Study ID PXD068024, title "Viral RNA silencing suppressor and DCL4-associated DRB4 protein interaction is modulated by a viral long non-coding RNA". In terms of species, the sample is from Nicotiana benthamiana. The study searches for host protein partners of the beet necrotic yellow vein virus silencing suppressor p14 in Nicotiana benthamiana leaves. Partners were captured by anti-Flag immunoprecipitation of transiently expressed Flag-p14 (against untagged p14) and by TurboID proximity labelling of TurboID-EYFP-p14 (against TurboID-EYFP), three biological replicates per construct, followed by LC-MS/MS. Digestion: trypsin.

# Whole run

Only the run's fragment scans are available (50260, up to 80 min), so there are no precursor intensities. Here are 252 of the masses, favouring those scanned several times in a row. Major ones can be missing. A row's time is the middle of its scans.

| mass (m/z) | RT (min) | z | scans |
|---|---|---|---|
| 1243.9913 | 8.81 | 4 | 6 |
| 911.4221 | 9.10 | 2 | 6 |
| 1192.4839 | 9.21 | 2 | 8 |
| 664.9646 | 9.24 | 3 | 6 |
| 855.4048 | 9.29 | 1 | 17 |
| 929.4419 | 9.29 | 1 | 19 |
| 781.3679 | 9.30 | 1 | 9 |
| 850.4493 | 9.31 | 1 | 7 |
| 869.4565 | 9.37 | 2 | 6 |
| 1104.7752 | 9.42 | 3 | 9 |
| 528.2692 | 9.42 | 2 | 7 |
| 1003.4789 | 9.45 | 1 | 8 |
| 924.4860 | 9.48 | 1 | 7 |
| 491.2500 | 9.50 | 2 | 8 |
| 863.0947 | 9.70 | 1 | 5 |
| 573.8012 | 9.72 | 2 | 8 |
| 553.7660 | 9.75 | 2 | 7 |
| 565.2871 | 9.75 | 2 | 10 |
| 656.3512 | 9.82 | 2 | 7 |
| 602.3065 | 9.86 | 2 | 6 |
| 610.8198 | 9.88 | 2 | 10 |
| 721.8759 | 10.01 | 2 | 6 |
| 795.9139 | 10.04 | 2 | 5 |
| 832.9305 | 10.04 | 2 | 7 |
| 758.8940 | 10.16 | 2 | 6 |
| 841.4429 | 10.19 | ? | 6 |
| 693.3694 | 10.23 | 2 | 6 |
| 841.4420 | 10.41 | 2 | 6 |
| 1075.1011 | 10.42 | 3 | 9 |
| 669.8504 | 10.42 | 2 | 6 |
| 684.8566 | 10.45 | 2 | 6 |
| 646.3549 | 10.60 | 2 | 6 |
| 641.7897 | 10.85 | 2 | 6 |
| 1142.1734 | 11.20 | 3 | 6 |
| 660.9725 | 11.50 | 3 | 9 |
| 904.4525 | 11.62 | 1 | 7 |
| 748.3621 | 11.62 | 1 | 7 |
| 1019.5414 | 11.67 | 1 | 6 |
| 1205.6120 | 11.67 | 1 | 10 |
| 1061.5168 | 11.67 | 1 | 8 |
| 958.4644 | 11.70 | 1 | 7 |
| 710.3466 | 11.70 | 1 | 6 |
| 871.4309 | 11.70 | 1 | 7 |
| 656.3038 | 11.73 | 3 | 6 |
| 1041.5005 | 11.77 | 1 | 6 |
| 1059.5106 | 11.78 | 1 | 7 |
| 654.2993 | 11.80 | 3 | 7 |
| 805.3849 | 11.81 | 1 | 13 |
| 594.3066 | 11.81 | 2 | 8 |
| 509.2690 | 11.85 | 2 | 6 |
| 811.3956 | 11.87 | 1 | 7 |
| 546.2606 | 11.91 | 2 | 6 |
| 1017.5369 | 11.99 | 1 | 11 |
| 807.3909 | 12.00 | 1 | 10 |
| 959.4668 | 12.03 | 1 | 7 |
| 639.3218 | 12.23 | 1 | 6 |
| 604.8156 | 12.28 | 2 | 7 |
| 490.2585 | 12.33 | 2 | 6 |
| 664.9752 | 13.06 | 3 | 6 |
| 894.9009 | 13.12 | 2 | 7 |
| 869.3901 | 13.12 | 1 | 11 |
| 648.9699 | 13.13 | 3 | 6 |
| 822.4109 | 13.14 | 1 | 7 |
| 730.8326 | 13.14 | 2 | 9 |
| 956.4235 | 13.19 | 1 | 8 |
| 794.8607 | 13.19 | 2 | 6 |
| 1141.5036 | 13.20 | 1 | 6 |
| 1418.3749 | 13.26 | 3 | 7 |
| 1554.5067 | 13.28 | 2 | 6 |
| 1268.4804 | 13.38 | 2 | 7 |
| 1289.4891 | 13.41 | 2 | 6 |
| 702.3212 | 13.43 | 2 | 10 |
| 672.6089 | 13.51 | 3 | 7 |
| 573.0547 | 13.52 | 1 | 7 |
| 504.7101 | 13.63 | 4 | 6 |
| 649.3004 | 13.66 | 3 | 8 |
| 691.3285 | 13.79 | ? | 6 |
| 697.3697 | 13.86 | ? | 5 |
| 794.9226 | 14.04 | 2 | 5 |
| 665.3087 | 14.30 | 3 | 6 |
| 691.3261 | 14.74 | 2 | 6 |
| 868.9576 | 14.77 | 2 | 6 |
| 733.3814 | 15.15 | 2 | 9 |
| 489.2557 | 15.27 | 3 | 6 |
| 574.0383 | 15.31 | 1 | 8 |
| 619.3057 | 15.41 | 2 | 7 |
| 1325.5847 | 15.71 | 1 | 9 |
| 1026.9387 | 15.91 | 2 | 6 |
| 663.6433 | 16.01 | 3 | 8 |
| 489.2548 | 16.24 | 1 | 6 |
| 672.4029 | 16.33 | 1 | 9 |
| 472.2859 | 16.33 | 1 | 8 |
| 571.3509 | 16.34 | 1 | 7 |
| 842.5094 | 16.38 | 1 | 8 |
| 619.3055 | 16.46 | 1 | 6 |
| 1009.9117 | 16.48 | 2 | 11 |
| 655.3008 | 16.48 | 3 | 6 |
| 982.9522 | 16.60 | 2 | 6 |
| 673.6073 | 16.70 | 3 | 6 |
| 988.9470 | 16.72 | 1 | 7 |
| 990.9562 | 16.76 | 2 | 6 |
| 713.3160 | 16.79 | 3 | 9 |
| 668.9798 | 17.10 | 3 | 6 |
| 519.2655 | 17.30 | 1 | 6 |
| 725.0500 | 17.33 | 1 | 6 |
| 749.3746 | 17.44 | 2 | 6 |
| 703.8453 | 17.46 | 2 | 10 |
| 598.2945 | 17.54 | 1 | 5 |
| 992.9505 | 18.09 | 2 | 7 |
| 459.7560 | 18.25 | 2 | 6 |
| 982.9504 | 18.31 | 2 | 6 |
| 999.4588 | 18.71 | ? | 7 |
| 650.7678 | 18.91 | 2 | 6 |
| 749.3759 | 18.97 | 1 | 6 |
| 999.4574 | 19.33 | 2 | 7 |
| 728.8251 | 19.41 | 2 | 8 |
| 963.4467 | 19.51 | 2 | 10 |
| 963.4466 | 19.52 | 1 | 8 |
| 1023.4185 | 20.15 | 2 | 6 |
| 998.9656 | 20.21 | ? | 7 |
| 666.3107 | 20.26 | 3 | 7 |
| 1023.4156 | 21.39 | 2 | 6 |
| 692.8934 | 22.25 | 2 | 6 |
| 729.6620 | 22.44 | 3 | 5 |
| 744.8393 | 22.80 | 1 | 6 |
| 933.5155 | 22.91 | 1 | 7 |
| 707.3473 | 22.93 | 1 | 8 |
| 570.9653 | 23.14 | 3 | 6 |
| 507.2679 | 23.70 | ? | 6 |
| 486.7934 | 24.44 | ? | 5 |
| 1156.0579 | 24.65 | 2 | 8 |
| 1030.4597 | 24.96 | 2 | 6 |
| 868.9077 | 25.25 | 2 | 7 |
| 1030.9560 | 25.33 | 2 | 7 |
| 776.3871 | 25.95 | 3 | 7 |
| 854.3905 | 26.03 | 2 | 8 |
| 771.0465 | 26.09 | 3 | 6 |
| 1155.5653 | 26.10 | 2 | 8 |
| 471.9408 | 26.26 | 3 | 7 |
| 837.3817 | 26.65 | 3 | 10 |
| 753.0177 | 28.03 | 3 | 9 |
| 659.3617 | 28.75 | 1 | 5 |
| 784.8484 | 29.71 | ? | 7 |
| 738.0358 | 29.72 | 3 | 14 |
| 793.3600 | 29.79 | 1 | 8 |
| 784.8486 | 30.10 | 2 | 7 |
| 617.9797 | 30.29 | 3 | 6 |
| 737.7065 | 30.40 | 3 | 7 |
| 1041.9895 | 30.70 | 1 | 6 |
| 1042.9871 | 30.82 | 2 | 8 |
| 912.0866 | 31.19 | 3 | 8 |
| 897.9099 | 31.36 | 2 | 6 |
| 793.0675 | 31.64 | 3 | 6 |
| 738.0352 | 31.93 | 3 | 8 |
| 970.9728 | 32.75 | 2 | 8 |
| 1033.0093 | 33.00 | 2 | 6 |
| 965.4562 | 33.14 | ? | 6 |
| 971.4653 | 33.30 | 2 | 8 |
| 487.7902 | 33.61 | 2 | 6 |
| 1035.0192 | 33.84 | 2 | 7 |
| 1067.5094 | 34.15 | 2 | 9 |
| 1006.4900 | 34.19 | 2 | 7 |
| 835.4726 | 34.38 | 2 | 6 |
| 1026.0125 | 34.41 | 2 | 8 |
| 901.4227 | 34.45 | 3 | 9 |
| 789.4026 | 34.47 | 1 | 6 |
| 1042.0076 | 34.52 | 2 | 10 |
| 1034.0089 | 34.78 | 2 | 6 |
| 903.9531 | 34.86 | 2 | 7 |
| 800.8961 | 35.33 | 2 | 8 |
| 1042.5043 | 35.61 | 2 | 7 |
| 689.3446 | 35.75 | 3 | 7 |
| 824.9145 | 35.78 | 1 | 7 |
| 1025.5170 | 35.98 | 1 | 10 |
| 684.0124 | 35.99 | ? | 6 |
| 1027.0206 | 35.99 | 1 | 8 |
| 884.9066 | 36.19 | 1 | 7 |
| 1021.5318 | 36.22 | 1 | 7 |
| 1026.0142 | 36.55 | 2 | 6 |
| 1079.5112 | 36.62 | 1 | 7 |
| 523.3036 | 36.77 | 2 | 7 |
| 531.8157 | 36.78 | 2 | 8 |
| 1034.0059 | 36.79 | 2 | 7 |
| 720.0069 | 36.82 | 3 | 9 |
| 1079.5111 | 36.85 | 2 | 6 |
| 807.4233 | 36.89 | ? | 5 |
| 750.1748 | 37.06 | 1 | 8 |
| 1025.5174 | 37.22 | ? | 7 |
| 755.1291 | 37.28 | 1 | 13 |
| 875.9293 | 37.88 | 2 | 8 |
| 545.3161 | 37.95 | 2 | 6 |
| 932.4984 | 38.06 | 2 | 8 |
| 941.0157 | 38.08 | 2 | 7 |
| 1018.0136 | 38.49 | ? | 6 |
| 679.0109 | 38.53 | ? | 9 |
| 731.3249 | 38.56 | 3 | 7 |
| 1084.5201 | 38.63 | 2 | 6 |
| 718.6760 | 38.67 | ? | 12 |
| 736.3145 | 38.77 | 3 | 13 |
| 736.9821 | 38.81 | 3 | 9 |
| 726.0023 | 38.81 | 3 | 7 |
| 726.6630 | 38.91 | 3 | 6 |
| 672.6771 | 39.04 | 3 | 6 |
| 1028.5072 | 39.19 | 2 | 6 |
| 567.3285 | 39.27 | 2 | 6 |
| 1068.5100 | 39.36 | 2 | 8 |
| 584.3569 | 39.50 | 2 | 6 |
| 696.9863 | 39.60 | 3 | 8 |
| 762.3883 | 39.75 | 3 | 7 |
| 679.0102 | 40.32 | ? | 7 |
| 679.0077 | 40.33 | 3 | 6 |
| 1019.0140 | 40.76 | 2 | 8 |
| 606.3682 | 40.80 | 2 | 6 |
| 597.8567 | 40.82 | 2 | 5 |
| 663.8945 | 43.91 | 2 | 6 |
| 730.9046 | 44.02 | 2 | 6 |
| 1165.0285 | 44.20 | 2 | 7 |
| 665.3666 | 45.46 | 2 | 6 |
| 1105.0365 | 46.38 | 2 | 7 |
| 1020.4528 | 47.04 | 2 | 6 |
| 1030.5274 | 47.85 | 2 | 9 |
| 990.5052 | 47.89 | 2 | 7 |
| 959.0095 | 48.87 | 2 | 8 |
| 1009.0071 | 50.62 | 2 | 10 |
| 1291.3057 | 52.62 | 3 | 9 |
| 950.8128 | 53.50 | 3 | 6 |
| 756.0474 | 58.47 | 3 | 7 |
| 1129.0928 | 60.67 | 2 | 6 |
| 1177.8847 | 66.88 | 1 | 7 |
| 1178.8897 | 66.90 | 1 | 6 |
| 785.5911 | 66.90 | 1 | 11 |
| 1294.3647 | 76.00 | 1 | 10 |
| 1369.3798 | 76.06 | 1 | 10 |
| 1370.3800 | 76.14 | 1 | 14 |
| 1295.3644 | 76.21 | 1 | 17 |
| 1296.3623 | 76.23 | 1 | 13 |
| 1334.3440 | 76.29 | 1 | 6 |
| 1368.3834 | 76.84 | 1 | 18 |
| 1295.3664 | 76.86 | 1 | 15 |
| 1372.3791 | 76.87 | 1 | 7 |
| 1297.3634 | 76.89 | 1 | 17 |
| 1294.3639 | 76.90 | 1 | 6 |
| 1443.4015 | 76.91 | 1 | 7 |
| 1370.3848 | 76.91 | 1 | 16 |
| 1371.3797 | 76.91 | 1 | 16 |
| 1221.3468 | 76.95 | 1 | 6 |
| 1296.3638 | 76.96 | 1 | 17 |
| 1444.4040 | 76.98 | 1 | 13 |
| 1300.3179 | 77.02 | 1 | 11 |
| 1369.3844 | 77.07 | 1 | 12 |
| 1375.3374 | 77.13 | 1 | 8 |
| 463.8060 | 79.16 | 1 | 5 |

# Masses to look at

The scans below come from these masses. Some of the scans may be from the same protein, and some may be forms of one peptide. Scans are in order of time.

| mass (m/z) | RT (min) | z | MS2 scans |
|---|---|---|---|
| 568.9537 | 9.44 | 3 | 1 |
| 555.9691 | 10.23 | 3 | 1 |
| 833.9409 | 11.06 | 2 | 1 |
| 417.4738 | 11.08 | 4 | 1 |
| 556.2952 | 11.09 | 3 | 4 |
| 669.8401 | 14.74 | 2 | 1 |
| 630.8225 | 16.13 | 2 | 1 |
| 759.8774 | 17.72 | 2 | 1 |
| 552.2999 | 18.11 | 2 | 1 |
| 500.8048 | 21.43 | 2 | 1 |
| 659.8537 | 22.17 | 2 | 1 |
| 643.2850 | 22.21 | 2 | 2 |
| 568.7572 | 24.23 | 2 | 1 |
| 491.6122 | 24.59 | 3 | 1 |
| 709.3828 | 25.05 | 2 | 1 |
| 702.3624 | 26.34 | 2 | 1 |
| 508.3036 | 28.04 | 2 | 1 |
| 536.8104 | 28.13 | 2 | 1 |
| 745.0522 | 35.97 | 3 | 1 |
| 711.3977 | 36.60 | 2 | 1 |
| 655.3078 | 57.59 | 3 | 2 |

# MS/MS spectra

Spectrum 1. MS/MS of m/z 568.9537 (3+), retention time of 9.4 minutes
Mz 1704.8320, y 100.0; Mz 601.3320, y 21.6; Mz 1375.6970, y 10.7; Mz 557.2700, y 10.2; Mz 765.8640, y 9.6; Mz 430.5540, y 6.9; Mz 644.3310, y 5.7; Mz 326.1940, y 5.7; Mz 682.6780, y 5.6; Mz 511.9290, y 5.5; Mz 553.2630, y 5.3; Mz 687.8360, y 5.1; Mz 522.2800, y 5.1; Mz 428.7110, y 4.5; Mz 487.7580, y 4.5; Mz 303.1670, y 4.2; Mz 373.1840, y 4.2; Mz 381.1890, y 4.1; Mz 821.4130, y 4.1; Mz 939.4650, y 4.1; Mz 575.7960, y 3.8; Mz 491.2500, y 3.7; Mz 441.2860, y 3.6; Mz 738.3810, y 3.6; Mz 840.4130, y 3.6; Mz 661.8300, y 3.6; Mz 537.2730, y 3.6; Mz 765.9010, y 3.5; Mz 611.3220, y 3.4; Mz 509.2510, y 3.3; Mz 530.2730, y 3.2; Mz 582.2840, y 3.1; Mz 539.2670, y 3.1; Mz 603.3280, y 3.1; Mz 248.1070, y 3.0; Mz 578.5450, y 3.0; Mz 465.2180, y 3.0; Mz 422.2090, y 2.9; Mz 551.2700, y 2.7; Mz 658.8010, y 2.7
Assignments:
ion	m/z
y5	601.33
y6 +H	738.38
y10++	575.80
y11++ +H	644.33
y12++ +S	687.84
y14++ +GV	765.90
b13++	658.80
b15++ +LT	765.86
precursor	1704.83
Interpretation: SSGVSHGINQHPDLTR
P(correct): 99%
Source protein: KH domain-containing protein At4g18375 (LOC107827938, A0A1S4DBR9, Nicotiana tabacum)

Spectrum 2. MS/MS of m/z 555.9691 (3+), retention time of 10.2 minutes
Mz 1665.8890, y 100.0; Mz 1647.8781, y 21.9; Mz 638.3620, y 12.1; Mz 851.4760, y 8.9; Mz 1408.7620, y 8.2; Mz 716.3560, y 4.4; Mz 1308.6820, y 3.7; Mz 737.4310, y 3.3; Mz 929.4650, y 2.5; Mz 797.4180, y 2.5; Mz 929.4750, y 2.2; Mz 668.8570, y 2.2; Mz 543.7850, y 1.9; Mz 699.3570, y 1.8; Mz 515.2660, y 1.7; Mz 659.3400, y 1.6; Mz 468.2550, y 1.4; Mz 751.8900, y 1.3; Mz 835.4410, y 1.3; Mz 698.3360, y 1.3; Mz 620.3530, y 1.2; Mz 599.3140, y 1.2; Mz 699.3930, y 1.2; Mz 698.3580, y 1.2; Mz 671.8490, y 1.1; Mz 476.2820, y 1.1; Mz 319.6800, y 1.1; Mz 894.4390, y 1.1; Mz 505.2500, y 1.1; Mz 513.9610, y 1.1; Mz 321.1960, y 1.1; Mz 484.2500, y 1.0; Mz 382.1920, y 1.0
Assignments:
ion	m/z
y4	468.26
y6 +GI	638.36
y6++	319.68
y7 +V	737.43
y8 +N	851.48
y14	1408.76
b7	716.36
b9 +VN	929.47
y6-H2O	620.35
b7-H2O	698.34
b8-H2O	797.42
b13-H2O++	659.34
b15-NH3++	751.89
precursor	1665.89
Interpretation: EKVNGSTVNVGIHPSK
P(correct): 90%
Source protein: 60S ribosomal protein L26-1 (LOC104248057, A0A1U7YTL2, Nicotiana sylvestris)

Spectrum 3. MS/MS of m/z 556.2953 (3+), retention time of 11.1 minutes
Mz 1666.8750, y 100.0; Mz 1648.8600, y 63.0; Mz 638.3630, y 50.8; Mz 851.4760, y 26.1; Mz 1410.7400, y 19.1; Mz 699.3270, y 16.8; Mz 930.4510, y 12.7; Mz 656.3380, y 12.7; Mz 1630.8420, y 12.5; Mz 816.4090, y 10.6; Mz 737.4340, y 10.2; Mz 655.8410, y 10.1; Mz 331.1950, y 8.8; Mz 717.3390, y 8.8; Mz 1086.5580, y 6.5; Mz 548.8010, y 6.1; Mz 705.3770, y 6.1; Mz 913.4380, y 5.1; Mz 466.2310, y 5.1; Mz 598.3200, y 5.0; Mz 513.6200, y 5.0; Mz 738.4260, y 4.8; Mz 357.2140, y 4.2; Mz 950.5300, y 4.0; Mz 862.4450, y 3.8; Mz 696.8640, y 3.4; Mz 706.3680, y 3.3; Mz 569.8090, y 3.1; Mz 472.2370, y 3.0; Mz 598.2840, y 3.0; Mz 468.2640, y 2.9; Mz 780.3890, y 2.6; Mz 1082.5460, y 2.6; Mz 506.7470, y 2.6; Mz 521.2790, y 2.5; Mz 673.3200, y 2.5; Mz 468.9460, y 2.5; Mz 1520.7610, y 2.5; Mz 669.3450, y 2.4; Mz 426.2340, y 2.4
Compared with scan 2, the neutral mass is about 0.98 Da heavier. Recurring here: that scan's y4, y6, y7 and y8. Moved by the same mass: that scan's b7 to 717.34, b9 to 930.45.
Assignments:
ion	m/z
y3 +PSK	331.20
y4 +H	468.26
y6 +GI	638.36
y7 +V	737.43
y8 +N	851.48
y8++	426.23
y9 +V	950.53
y11++ +ST	569.81
y12++ +G	598.32
y13++ +N[Deamidated]	655.84
y14++ +V	705.38
b3 +EKV	357.21
b4 +N[Deamidated]	472.24
b7 +GST	717.34
b8 +V	816.41
b9 +N	930.45
b11 +VG	1086.56
b15	1520.76
y14-NH3++	696.86
b6-H2O	598.28
b7-H2O	699.33
b9-NH3	913.44
b10-NH3++	506.75
precursor	1666.88
y13++ M+1	656.34
Interpretation: EKVN[Deamidated]GSTVNVGIHPSK
P(correct): 99%
Source protein: 60S ribosomal protein L26-1 (LOC104248057, A0A1U7YTL2, Nicotiana sylvestris)

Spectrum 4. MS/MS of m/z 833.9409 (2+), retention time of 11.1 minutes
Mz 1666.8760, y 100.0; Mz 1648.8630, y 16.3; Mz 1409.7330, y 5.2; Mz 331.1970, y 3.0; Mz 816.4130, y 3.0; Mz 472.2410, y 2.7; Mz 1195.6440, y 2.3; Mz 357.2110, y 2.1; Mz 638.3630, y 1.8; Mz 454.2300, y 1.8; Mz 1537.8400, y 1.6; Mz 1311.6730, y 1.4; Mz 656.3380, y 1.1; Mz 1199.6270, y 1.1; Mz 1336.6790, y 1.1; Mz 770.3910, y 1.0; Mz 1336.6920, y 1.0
The same neutral mass as scan 3, at another charge and at about the same time. Recurring here: that scan's b3, b4, b8, y3 and y6.
Assignments:
ion	m/z
y3 +PSK	331.20
y6 +GIH	638.36
y12	1195.64
y14 +VN[Deamidated]	1409.73
y15 +K	1537.84
b3 +EKV	357.21
b4 +N[Deamidated]	472.24
b8	816.41
b12	1199.63
b13 +H	1336.69
b4-H2O	454.23
precursor	1666.88
Interpretation: EKVN[Deamidated]GSTVNVGIHPSK
P(correct): 99%
Source protein: 60S ribosomal protein L26-1 (LOC104248057, A0A1U7YTL2, Nicotiana sylvestris)

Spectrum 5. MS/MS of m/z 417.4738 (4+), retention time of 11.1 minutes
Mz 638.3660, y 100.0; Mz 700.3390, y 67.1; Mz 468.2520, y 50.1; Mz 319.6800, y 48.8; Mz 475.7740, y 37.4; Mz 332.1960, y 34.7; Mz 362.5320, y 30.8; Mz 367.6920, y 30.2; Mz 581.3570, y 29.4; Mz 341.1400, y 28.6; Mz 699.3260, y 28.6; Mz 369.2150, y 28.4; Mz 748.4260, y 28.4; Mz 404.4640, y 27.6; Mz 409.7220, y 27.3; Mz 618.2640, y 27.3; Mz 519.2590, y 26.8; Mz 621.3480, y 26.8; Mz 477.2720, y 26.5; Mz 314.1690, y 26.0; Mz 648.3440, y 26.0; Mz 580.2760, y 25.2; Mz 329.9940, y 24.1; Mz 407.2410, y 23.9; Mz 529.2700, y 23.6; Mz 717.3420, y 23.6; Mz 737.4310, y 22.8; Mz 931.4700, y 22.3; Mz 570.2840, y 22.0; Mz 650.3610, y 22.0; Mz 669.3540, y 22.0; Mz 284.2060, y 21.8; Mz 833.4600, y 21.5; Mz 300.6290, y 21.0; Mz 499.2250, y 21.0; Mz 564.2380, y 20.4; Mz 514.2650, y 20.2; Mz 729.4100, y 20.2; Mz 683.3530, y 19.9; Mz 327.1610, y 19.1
The same neutral mass as scan 3, in a different charge state and at about the same time. The peaks in common include scan 3's b7, y4, y6 and y7.
Assignments:
ion	m/z
y4	468.25
y6 +GI	638.37
y6++	319.68
y7 +V	737.43
y7++	369.22
y9++ +VN	475.77
b5	529.27
b7 +ST	717.34
y3-NH3	314.17
y8-H2O	833.46
b7-H2O	699.33
internal VGIH	407.24
Interpretation: EKVN[Deamidated]GSTVNVGIHPSK
P(correct): 75%
Source protein: 60S ribosomal protein L26-1 (LOC104248057, A0A1U7YTL2, Nicotiana sylvestris), if the peptide is right

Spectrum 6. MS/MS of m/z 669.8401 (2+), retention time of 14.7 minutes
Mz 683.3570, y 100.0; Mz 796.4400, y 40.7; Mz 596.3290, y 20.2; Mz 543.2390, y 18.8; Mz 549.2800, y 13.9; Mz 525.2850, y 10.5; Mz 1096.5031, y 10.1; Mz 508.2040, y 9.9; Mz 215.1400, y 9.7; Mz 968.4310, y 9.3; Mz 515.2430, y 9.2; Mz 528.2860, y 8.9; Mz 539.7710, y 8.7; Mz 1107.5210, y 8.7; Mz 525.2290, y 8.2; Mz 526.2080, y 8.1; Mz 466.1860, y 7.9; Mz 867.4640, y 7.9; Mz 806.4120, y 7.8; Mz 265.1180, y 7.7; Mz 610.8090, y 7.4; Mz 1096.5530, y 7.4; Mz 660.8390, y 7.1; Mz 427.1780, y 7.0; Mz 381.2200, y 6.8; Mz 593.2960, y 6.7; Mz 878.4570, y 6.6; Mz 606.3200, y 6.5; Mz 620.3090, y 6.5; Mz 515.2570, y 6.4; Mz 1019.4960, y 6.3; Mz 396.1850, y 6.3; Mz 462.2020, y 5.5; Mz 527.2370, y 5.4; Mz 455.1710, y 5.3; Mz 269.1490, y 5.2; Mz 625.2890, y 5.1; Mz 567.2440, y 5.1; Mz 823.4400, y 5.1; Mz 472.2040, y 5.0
Assignments:
ion	m/z
y5	525.29
y6 +A	596.33
y7 +S	683.36
y8 +I	796.44
y9 +A	867.46
y11 +DN	1096.55
b4	472.20
b5 +A	543.24
y11-H2O++	539.77
b4-NH3	455.17
b5-H2O	525.23
b5-NH3	526.21
a2	215.14
a5	515.24
precursor-H2O++	660.84
Interpretation: ELDNAISAAAHAR
P(correct): 99%
Source protein: Uncharacterized protein LOC104228746 (LOC104228746, A0A1U7WLX7, Nicotiana sylvestris)

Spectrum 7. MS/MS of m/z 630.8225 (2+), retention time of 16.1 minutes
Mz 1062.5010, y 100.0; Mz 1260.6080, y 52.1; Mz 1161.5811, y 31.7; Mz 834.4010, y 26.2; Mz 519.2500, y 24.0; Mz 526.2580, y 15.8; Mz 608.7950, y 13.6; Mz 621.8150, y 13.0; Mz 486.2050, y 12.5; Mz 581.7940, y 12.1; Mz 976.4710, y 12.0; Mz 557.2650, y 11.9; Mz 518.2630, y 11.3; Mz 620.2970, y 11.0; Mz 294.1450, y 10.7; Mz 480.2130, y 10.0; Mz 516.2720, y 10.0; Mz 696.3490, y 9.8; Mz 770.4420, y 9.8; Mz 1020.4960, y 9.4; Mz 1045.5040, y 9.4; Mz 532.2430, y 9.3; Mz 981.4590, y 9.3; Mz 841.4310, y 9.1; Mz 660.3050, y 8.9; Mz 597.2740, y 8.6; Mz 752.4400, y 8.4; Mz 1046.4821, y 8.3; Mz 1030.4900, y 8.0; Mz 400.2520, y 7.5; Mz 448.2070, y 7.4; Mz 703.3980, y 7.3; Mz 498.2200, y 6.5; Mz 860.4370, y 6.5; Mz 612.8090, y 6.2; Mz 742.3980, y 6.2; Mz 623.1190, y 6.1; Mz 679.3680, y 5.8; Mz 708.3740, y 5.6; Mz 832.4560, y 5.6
Assignments:
ion	m/z
y5	519.25
y8 +DLL	860.44
y10 +SD	1062.50
y11 +V	1161.58
b7	742.40
b5-H2O	498.22
precursor-H2O++	621.82
Interpretation: VVSDDLLNSGNK
P(correct): 90%
Source protein: Coiled-coil domain-containing protein 86 (LOC104246206, A0A1U7YAX5, Nicotiana sylvestris)

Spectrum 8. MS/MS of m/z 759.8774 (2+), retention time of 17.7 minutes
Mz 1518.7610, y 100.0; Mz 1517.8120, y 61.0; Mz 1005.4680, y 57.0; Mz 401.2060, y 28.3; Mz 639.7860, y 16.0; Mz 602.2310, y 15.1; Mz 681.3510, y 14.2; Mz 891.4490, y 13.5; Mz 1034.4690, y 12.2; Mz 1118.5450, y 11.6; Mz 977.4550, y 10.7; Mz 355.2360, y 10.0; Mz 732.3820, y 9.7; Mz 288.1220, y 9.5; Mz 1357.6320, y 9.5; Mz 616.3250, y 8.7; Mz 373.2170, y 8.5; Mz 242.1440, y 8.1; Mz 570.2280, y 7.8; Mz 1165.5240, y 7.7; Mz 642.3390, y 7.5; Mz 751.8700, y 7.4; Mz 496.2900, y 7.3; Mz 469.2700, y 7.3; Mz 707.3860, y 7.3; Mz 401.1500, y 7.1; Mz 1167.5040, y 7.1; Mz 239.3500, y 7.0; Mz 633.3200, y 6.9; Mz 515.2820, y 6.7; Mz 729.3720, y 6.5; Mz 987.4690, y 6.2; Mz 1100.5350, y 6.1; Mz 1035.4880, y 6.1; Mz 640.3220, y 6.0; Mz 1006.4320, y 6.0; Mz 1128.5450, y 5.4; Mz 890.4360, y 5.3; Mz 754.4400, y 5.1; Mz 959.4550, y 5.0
Assignments:
ion	m/z
y5	732.38
y7 +SA	890.44
y8 +D	1005.47
y9 +I	1118.55
y10++ +I	616.33
b3 +TGE	288.12
b4 +I	401.21
y8-H2O	987.47
y9-H2O	1100.54
precursor	1518.76
Interpretation: TGEIIDSAENWKR
P(correct): 90%
Source protein: 50S ribosomal protein L24, chloroplastic-like (LOC107800556, A0A1S4ARQ0, Nicotiana tabacum)
Probable second peptide in the scan: LQLMGSDAAEAQASK, 2+, precursor 760.37. Ions: b3 355.24, y6 633.32, y10 977.46, y11 1034.47

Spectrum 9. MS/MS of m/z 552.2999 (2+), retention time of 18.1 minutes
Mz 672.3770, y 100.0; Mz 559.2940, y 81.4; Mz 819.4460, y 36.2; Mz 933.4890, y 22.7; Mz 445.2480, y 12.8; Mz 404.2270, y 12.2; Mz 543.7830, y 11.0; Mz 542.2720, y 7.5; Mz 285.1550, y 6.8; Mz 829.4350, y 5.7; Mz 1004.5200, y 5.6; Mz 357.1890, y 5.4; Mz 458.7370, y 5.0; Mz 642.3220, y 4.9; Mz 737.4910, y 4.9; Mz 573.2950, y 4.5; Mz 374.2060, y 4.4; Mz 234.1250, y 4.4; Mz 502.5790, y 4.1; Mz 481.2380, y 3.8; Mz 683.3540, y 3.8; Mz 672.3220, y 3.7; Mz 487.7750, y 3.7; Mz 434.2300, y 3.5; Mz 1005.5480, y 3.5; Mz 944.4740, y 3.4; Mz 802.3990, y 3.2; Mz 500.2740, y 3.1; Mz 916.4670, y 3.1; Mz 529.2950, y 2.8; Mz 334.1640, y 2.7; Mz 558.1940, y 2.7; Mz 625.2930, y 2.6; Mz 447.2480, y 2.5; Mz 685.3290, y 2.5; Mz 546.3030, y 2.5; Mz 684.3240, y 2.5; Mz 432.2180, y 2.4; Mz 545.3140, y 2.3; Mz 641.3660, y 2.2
Assignments:
ion	m/z
y5	445.25
y6 +N	559.29
y7 +I	672.38
y8 +F	819.45
y9 +N	933.49
y10 +A	1004.52
b3 +VAN	285.16
b4 +F	432.22
y4-NH3	357.19
y6-NH3	542.27
y9-NH3	916.47
y9-NH3++	458.74
b6-NH3	642.32
a4	404.23
precursor-NH3++	543.78
Interpretation: VANFINAAGAR
P(correct): 99%
Source protein: cysteine desulfurase (LOC104232356, A0A1U7X2E5, Nicotiana sylvestris)

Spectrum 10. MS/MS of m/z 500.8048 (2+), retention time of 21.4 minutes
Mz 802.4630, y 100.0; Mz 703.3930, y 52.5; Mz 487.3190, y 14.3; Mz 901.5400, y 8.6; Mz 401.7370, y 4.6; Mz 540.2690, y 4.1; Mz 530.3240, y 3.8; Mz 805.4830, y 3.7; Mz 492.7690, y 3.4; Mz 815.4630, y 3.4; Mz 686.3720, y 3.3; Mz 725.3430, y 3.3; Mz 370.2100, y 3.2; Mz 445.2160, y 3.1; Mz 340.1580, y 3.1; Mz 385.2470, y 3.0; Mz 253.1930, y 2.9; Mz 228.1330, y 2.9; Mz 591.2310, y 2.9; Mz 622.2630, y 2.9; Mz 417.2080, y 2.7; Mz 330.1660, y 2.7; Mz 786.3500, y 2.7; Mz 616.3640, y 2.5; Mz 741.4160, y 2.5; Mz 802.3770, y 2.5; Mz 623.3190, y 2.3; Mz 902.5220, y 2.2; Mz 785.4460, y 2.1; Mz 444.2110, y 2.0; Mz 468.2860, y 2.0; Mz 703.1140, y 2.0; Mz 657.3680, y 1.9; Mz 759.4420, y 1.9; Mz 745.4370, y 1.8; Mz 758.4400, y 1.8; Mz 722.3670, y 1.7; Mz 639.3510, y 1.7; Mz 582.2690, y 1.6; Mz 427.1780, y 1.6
Assignments:
ion	m/z
y4	487.32
y5 +E	616.36
y6 +S	703.39
y7 +V	802.46
y7++	401.74
y8 +V	901.54
b4	385.25
b7 +EIN	741.42
y6-NH3	686.37
y7-NH3	785.45
internal IN	228.13
internal SEI	330.17
internal SEIN	444.21
Interpretation: VVVSEINLK
P(correct): 99%
Source protein: 50S ribosomal protein L24, chloroplastic-like (LOC107800556, A0A1S4ARQ0, Nicotiana tabacum)

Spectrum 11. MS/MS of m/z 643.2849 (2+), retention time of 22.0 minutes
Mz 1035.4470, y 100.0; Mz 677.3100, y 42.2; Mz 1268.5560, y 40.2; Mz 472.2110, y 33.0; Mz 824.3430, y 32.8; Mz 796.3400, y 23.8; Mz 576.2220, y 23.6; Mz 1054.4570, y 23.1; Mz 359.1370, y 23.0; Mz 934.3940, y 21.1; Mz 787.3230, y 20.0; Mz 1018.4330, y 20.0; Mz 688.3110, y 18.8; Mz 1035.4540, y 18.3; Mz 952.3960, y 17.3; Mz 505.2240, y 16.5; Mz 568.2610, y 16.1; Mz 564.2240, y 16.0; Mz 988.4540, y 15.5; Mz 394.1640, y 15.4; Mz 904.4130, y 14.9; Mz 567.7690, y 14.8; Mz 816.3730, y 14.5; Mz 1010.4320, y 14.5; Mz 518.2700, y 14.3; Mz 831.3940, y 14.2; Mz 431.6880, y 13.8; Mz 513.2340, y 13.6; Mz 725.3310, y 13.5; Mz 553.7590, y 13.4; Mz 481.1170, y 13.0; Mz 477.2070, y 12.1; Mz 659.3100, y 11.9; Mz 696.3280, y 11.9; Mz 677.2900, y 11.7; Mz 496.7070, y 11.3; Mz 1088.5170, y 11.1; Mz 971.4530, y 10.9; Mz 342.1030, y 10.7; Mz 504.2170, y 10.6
Assignments:
ion	m/z
b5	564.22
b6 +I	677.31
b7 +M[Oxidation]	824.34
b8 +Q	952.40
b6-H2O	659.31
b8-H2O	934.39
b9-H2O	1035.45
Interpretation: FTAEDIM[Oxidation]QTVD
P(correct): 90%
Source protein: 60S ribosomal protein L26-1 (LOC104248057, A0A1U7YTL2, Nicotiana sylvestris)

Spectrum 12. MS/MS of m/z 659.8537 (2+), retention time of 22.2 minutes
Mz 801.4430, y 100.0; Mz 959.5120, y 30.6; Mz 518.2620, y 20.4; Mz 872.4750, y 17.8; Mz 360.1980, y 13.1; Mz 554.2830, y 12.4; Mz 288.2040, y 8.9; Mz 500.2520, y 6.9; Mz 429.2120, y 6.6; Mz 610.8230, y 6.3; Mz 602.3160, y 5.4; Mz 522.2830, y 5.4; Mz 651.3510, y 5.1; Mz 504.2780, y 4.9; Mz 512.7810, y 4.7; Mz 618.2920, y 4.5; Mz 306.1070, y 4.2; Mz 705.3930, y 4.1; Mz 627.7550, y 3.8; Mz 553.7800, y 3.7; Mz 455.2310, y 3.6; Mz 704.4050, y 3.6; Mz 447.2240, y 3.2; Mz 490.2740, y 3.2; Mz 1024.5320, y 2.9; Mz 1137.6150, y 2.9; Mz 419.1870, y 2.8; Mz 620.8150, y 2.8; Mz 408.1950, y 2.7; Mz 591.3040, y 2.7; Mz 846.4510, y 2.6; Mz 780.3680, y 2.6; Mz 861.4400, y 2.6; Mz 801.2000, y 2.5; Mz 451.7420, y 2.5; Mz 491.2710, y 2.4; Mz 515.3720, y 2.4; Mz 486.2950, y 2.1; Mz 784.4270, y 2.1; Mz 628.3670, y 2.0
Assignments:
ion	m/z
y2 +LR	288.20
y4 +SE	504.28
y5 +S	591.30
y6 +L	704.41
y7 +P	801.44
y8 +A	872.48
y9 +S	959.51
y10++ +M[Oxidation]	553.78
b3 +VLM[Oxidation]	360.20
b4 +S	447.22
b5 +A	518.26
y7-NH3	784.43
b4-H2O	429.21
b5-H2O	500.25
precursor-NH3++	651.35
Interpretation: VLM[Oxidation]SAPLSSELR
P(correct): 99%
Source protein: a variant or close relative of 60S ribosomal protein L26-1 (LOC104248057, A0A1U7YTL2, Nicotiana sylvestris)

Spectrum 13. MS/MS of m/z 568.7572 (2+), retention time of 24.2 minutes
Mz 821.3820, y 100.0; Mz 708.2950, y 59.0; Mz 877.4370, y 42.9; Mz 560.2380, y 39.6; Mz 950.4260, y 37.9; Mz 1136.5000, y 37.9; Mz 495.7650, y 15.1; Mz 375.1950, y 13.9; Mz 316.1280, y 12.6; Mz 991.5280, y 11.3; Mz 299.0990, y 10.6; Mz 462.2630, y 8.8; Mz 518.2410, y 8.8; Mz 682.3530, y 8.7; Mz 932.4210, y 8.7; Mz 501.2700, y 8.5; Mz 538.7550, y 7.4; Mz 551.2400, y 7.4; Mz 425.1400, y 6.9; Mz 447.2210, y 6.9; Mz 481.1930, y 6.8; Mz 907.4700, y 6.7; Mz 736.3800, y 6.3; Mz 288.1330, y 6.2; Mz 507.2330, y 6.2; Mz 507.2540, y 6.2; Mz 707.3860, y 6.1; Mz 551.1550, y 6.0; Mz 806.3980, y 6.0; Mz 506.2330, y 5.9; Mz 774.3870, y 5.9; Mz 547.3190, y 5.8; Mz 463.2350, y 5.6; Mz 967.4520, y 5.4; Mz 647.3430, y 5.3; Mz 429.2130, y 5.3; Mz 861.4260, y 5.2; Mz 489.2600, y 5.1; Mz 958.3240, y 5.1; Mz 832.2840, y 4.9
Assignments:
ion	m/z
y3 +AER	375.20
y4 +M	506.23
y6 +SD	708.30
y7 +I	821.38
y8 +E	950.43
b2 +WE	316.13
b3 +I	429.21
y8-H2O	932.42
a2	288.13
precursor-NH3++	560.24
precursor	1136.50
Interpretation: WEISDMAER
P(correct): 99%
Source protein: BRISC and BRCA1-A complex member 2 (LOC104210381, A0A1U7UN34, Nicotiana sylvestris)

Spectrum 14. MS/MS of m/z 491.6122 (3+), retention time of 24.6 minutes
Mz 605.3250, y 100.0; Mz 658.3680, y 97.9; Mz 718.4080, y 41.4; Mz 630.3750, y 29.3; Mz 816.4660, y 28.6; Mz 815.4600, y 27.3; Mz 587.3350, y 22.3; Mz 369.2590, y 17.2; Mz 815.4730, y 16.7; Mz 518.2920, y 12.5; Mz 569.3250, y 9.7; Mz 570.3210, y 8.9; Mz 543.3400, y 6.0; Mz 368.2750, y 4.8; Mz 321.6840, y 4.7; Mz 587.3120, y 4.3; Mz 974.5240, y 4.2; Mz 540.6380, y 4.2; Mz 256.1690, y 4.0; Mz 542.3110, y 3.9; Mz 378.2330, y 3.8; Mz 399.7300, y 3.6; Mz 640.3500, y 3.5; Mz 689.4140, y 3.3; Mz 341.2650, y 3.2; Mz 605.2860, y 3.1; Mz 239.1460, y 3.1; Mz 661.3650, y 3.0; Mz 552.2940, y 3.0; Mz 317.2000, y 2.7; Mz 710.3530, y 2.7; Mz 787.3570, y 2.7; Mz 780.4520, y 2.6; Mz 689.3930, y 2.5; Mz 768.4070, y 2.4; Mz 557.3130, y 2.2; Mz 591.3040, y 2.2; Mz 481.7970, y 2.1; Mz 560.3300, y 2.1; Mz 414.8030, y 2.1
Assignments:
ion	m/z
y4	518.29
y5 +S	605.33
y6 +L	718.41
y7 +P	815.46
b3 +RVI	369.26
b5 +MS	587.34
b6 +A	658.37
y5-H2O	587.31
b5-H2O	569.33
a3	341.27
a6	630.38
y7 M+1	816.47
Interpretation: RVIMSAPLSTELR
P(correct): 99%
Source protein: 60S ribosomal protein L26-1 (LOC104248057, A0A1U7YTL2, Nicotiana sylvestris)

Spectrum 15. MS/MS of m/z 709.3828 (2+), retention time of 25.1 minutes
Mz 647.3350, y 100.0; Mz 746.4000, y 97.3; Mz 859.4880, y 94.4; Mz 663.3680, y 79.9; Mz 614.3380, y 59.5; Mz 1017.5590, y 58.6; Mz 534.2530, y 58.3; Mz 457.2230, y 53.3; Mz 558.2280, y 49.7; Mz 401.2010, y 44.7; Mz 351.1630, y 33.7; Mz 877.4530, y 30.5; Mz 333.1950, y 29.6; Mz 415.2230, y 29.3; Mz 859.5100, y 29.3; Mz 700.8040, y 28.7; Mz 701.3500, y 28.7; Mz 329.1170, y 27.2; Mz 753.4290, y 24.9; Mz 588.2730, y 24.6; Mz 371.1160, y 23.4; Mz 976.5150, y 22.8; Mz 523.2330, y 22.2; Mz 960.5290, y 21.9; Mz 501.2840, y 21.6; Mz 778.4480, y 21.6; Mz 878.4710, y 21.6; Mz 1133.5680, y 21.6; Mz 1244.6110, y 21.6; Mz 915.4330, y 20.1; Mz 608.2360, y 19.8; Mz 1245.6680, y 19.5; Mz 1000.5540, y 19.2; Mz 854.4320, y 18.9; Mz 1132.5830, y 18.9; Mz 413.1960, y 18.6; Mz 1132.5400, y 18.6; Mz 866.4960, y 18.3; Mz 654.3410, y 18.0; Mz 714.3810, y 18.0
Assignments:
ion	m/z
y5	534.25
y6 +I	647.34
y7 +V	746.40
y8 +L	859.49
y9 +T	960.53
y10 +G	1017.56
y11 +D	1132.58
y12 +L	1245.67
b4	401.20
y12-H2O++	614.34
b7-H2O	654.34
b9-H2O	866.50
Interpretation: TALDGTLVIDSANK
P(correct): 99%
Source protein: Outer envelope pore protein 24, chloroplastic-like (LOC104210981, A0A1U7V8Y4, Nicotiana sylvestris)

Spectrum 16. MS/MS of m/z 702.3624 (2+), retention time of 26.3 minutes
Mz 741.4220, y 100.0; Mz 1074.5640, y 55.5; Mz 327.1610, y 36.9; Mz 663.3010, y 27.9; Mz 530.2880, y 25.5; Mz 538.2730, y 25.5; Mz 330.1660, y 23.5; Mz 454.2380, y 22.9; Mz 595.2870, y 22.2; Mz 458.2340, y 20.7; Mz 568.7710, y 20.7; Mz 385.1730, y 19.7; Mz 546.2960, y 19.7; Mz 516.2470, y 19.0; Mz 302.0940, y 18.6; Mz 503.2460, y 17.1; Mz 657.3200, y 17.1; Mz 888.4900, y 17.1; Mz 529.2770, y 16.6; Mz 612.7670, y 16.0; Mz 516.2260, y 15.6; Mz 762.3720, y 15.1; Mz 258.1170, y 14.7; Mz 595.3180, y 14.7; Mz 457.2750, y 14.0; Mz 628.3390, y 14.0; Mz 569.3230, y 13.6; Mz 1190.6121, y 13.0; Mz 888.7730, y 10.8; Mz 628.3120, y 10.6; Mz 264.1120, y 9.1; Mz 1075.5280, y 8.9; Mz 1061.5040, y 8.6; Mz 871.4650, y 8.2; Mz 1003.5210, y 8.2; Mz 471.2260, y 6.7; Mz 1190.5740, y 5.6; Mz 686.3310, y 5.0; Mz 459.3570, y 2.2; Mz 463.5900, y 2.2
Assignments:
ion	m/z
y4	458.23
y5 +A	529.28
y6 +V	628.34
y7 +L	741.42
y8 +F	888.49
y9 +D	1003.52
y10 +A	1074.56
y11++ +D	595.29
b3 +TLD	330.17
b5 +AD	516.23
b6 +F	663.30
y8-NH3	871.47
Interpretation: TLDADFLVASSHK
P(correct): 99%
Source protein: cysteine desulfurase (LOC104232356, A0A1U7X2E5, Nicotiana sylvestris)

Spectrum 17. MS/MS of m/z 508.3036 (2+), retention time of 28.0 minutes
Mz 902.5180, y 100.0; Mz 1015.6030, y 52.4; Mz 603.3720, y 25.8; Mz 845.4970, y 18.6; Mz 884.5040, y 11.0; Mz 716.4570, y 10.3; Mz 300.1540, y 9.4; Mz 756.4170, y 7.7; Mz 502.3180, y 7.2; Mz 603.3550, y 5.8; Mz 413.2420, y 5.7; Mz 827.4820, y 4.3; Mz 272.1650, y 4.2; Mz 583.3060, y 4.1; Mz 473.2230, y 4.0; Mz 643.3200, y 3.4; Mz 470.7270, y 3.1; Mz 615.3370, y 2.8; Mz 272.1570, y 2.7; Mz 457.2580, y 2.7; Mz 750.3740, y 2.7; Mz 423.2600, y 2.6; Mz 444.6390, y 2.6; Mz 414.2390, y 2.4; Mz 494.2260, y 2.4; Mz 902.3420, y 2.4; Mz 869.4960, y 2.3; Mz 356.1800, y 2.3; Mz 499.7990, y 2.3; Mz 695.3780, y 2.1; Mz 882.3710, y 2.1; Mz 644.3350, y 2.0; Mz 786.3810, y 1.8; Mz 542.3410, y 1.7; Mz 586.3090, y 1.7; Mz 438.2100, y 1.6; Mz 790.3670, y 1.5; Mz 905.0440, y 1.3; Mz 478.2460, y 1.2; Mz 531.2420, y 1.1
Assignments:
ion	m/z
y4	502.32
y5 +T	603.37
y6 +I	716.46
y7 +E	845.50
y7++	423.26
y8 +G	902.52
b3 +IGE	300.15
b4 +I	413.24
b6 +TE	643.32
b7 +I	756.42
b8 +I	869.50
y7-H2O	827.48
y7-H2O++	414.24
y8-H2O	884.50
a3	272.16
a6	615.34
precursor-NH3++	499.80
precursor	1015.60
internal EITE	473.22
Interpretation: IGEITEIIK
P(correct): 99%
Source protein: 50S ribosomal protein L24, chloroplastic-like (LOC107800556, A0A1S4ARQ0, Nicotiana tabacum)

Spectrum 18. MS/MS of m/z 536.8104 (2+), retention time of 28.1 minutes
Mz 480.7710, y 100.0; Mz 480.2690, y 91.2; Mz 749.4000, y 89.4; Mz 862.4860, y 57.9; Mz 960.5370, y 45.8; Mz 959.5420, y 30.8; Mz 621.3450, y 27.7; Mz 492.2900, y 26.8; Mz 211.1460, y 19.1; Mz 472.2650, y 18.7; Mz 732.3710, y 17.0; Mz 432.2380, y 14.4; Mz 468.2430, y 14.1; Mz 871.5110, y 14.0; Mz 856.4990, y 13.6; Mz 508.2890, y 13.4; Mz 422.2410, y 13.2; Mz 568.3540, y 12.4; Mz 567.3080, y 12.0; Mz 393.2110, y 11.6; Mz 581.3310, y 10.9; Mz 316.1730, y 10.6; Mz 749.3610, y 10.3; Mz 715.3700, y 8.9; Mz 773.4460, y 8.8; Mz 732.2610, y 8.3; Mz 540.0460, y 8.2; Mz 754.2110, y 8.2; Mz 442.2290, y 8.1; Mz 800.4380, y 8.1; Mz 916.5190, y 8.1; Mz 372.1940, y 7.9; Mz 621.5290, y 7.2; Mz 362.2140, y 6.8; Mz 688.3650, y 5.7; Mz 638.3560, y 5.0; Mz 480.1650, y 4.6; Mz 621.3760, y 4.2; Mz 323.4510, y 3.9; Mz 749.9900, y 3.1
Assignments:
ion	m/z
y4	492.29
y5 +E	621.35
y6 +Q	749.40
y7 +L	862.49
y8 +P	959.54
y8++	480.27
b2 +IP	211.15
b5 +LQE	581.33
y6-NH3	732.37
internal PLQEVA	638.36
y8++ M+1	480.77
Interpretation: IPLQEVAFR
P(correct): 85%
Lower-ranked matches: LPLQEVAFR - 5%
Source protein: KH domain-containing protein At4g18375 (LOC107827938, A0A1S4DBR9, Nicotiana tabacum)

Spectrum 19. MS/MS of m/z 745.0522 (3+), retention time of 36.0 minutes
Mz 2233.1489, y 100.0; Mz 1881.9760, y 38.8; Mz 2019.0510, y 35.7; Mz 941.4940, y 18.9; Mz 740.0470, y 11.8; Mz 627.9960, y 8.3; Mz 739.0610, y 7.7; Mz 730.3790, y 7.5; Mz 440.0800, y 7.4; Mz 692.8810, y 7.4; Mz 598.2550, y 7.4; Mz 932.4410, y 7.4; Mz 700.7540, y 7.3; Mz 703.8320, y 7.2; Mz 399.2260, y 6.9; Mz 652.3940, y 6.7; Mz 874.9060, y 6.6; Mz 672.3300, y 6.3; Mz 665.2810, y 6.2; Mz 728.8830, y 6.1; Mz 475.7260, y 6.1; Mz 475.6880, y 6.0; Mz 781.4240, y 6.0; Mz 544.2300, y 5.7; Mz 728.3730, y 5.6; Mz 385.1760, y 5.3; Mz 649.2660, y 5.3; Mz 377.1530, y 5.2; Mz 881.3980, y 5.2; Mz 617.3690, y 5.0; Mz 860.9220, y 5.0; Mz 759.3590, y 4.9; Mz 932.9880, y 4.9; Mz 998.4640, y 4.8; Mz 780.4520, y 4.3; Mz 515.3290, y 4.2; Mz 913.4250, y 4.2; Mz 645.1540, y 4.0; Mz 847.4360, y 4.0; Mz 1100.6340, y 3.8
Assignments:
ion	m/z
y5	515.33
y6 +H	652.39
y7 +Q	780.45
y12++	692.88
y17	1881.98
y17++	941.49
y17+++	628.00
y18 +H	2019.05
b6	665.28
b9++ +IAT	475.73
y17-NH3++	932.99
b9-H2O	932.44
precursor-H2O+++	739.06
precursor	2233.15
Interpretation: DVHPTDIATFLDQQHGVAIR
P(correct): 90%
Source protein: cysteine desulfurase (LOC104232356, A0A1U7X2E5, Nicotiana sylvestris)

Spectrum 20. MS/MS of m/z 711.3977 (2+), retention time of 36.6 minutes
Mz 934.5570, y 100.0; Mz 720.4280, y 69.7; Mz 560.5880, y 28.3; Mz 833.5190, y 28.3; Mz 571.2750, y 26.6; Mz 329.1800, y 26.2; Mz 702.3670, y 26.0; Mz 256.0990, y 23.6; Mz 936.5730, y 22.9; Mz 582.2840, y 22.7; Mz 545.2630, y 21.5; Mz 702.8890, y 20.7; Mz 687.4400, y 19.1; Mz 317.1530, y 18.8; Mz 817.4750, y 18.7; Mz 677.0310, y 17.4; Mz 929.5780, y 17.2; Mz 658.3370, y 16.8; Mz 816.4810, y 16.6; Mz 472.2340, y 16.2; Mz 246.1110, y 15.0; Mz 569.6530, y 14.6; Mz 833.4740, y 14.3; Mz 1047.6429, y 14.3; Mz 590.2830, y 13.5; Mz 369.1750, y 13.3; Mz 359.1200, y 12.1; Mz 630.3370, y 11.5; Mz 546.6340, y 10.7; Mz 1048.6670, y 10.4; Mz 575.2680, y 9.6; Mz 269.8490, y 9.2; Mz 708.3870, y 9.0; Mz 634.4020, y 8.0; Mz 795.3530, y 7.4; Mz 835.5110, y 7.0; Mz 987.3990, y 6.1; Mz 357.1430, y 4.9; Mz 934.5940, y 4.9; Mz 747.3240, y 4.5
Assignments:
ion	m/z
y6	720.43
y7 +I	833.52
y8 +T	934.56
y9 +L	1047.64
b7	702.37
y7-NH3	816.48
b4-H2O	357.14
b6-H2O	571.28
a3	246.11
precursor-NH3++	702.89
Interpretation: TDGTLTIYSPLIK
P(correct): 90%
Source protein: Leucine-rich repeat receptor-like serine/threonine/tyrosine-protein kinase SOBIR1 (LOC104223777, A0A1U7WH59, Nicotiana sylvestris)

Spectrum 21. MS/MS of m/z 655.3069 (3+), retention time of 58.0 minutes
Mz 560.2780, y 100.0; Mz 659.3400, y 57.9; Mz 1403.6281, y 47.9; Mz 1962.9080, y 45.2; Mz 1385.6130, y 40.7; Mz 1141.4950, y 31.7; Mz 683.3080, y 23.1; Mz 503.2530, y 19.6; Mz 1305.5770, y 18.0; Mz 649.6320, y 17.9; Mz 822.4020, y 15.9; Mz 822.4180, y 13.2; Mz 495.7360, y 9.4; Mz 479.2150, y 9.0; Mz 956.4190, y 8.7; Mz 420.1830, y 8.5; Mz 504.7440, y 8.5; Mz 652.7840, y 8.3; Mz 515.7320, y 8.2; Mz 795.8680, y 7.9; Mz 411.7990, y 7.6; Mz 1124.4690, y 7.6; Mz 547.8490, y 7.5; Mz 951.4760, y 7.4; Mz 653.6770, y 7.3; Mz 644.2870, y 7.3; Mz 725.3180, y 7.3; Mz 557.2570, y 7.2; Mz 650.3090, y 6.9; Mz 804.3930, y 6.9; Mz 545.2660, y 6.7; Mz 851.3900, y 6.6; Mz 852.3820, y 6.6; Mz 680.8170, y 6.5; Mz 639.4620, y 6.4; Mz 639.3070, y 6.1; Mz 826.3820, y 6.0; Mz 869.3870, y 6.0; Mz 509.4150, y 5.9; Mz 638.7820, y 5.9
Assignments: nothing assigned
Interpretation: unidentified
Several fragments fit a peptide of similar m/z: NAHSATTWSGQYVGGAEAR, 3+, precursor 654.97. Ions: y6 560.28, b7 683.31, b8 869.39, b9 956.42, b11 1141.50, b13 1403.63

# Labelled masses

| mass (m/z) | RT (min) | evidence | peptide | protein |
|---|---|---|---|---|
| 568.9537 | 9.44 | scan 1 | SSGVSHGINQHPDLTR | KH domain-containing protein At4g18375 (A0A1S4DBR9) |
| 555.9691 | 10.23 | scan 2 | EKVNGSTVNVGIHPSK | 60S ribosomal protein L26-1 (A0A1U7YTL2) |
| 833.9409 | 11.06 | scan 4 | EKVN[Deamidated]GSTVNVGIHPSK | 60S ribosomal protein L26-1 (A0A1U7YTL2) |
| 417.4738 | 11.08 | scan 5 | EKVN[Deamidated]GSTVNVGIHPSK (uncertain) | 60S ribosomal protein L26-1 (A0A1U7YTL2), if the peptide is right |
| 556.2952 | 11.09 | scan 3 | EKVN[Deamidated]GSTVNVGIHPSK | 60S ribosomal protein L26-1 (A0A1U7YTL2) |
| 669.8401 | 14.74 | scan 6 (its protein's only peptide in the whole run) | ELDNAISAAAHAR | Uncharacterized protein LOC104228746 (A0A1U7WLX7) (rests on one peptide) |
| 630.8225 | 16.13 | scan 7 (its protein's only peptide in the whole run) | VVSDDLLNSGNK | Coiled-coil domain-containing protein 86 (A0A1U7YAX5) (rests on one peptide) |
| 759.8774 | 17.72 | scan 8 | TGEIIDSAENWKR | 50S ribosomal protein L24, chloroplastic-like (A0A1S4ARQ0) |
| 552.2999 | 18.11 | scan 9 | VANFINAAGAR | cysteine desulfurase (A0A1U7X2E5) |
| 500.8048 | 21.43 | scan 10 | VVVSEINLK | 50S ribosomal protein L24, chloroplastic-like (A0A1S4ARQ0) |
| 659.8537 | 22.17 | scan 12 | VLM[Oxidation]SAPLSSELR | a variant or close relative of 60S ribosomal protein L26-1 (A0A1U7YTL2) |
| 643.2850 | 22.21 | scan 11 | FTAEDIM[Oxidation]QTVD | 60S ribosomal protein L26-1 (A0A1U7YTL2) |
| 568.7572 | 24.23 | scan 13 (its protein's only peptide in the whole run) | WEISDMAER | BRISC and BRCA1-A complex member 2 (A0A1U7UN34) (rests on one peptide) |
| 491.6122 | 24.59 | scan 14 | RVIMSAPLSTELR | 60S ribosomal protein L26-1 (A0A1U7YTL2) |
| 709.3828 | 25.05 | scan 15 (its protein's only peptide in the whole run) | TALDGTLVIDSANK | Outer envelope pore protein 24, chloroplastic-like (A0A1U7V8Y4) (rests on one peptide) |
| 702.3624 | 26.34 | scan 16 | TLDADFLVASSHK | cysteine desulfurase (A0A1U7X2E5) |
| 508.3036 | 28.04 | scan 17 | IGEITEIIK | 50S ribosomal protein L24, chloroplastic-like (A0A1S4ARQ0) |
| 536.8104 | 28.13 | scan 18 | IPLQEVAFR | KH domain-containing protein At4g18375 (A0A1S4DBR9) |
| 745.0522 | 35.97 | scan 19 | DVHPTDIATFLDQQHGVAIR | cysteine desulfurase (A0A1U7X2E5) |
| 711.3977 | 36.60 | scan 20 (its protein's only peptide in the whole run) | TDGTLTIYSPLIK | Leucine-rich repeat receptor-like serine/threonine/tyrosine-protein kinase SOBIR1 (A0A1U7WH59) (rests on one peptide) |
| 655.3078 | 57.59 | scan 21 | unassigned | - |

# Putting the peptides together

- Scans 1 and 18: 2 peptides of KH domain-containing protein At4g18375 (LOC107827938, A0A1S4DBR9, Nicotiana tabacum). These scans cover residues 289-297 and 495-510 of its 641 residues.
- Scans 2, 3, 4, 11, 12 and 14: 4 peptides of 60S ribosomal protein L26-1 (LOC104248057, A0A1U7YTL2, Nicotiana sylvestris) or of its close relatives. Scan 5 may belong here too.
- Scans 8, 10 and 17: 3 peptides of 50S ribosomal protein L24, chloroplastic-like (LOC107800556, A0A1S4ARQ0, Nicotiana tabacum). These scans cover residues 86-94, 99-107 and 164-176 of its 192 residues.
- Scans 9, 16 and 19: 3 peptides of cysteine desulfurase (LOC104232356, A0A1U7X2E5, Nicotiana sylvestris). These scans cover residues 138-148, 276-288 and 407-426 of its 476 residues.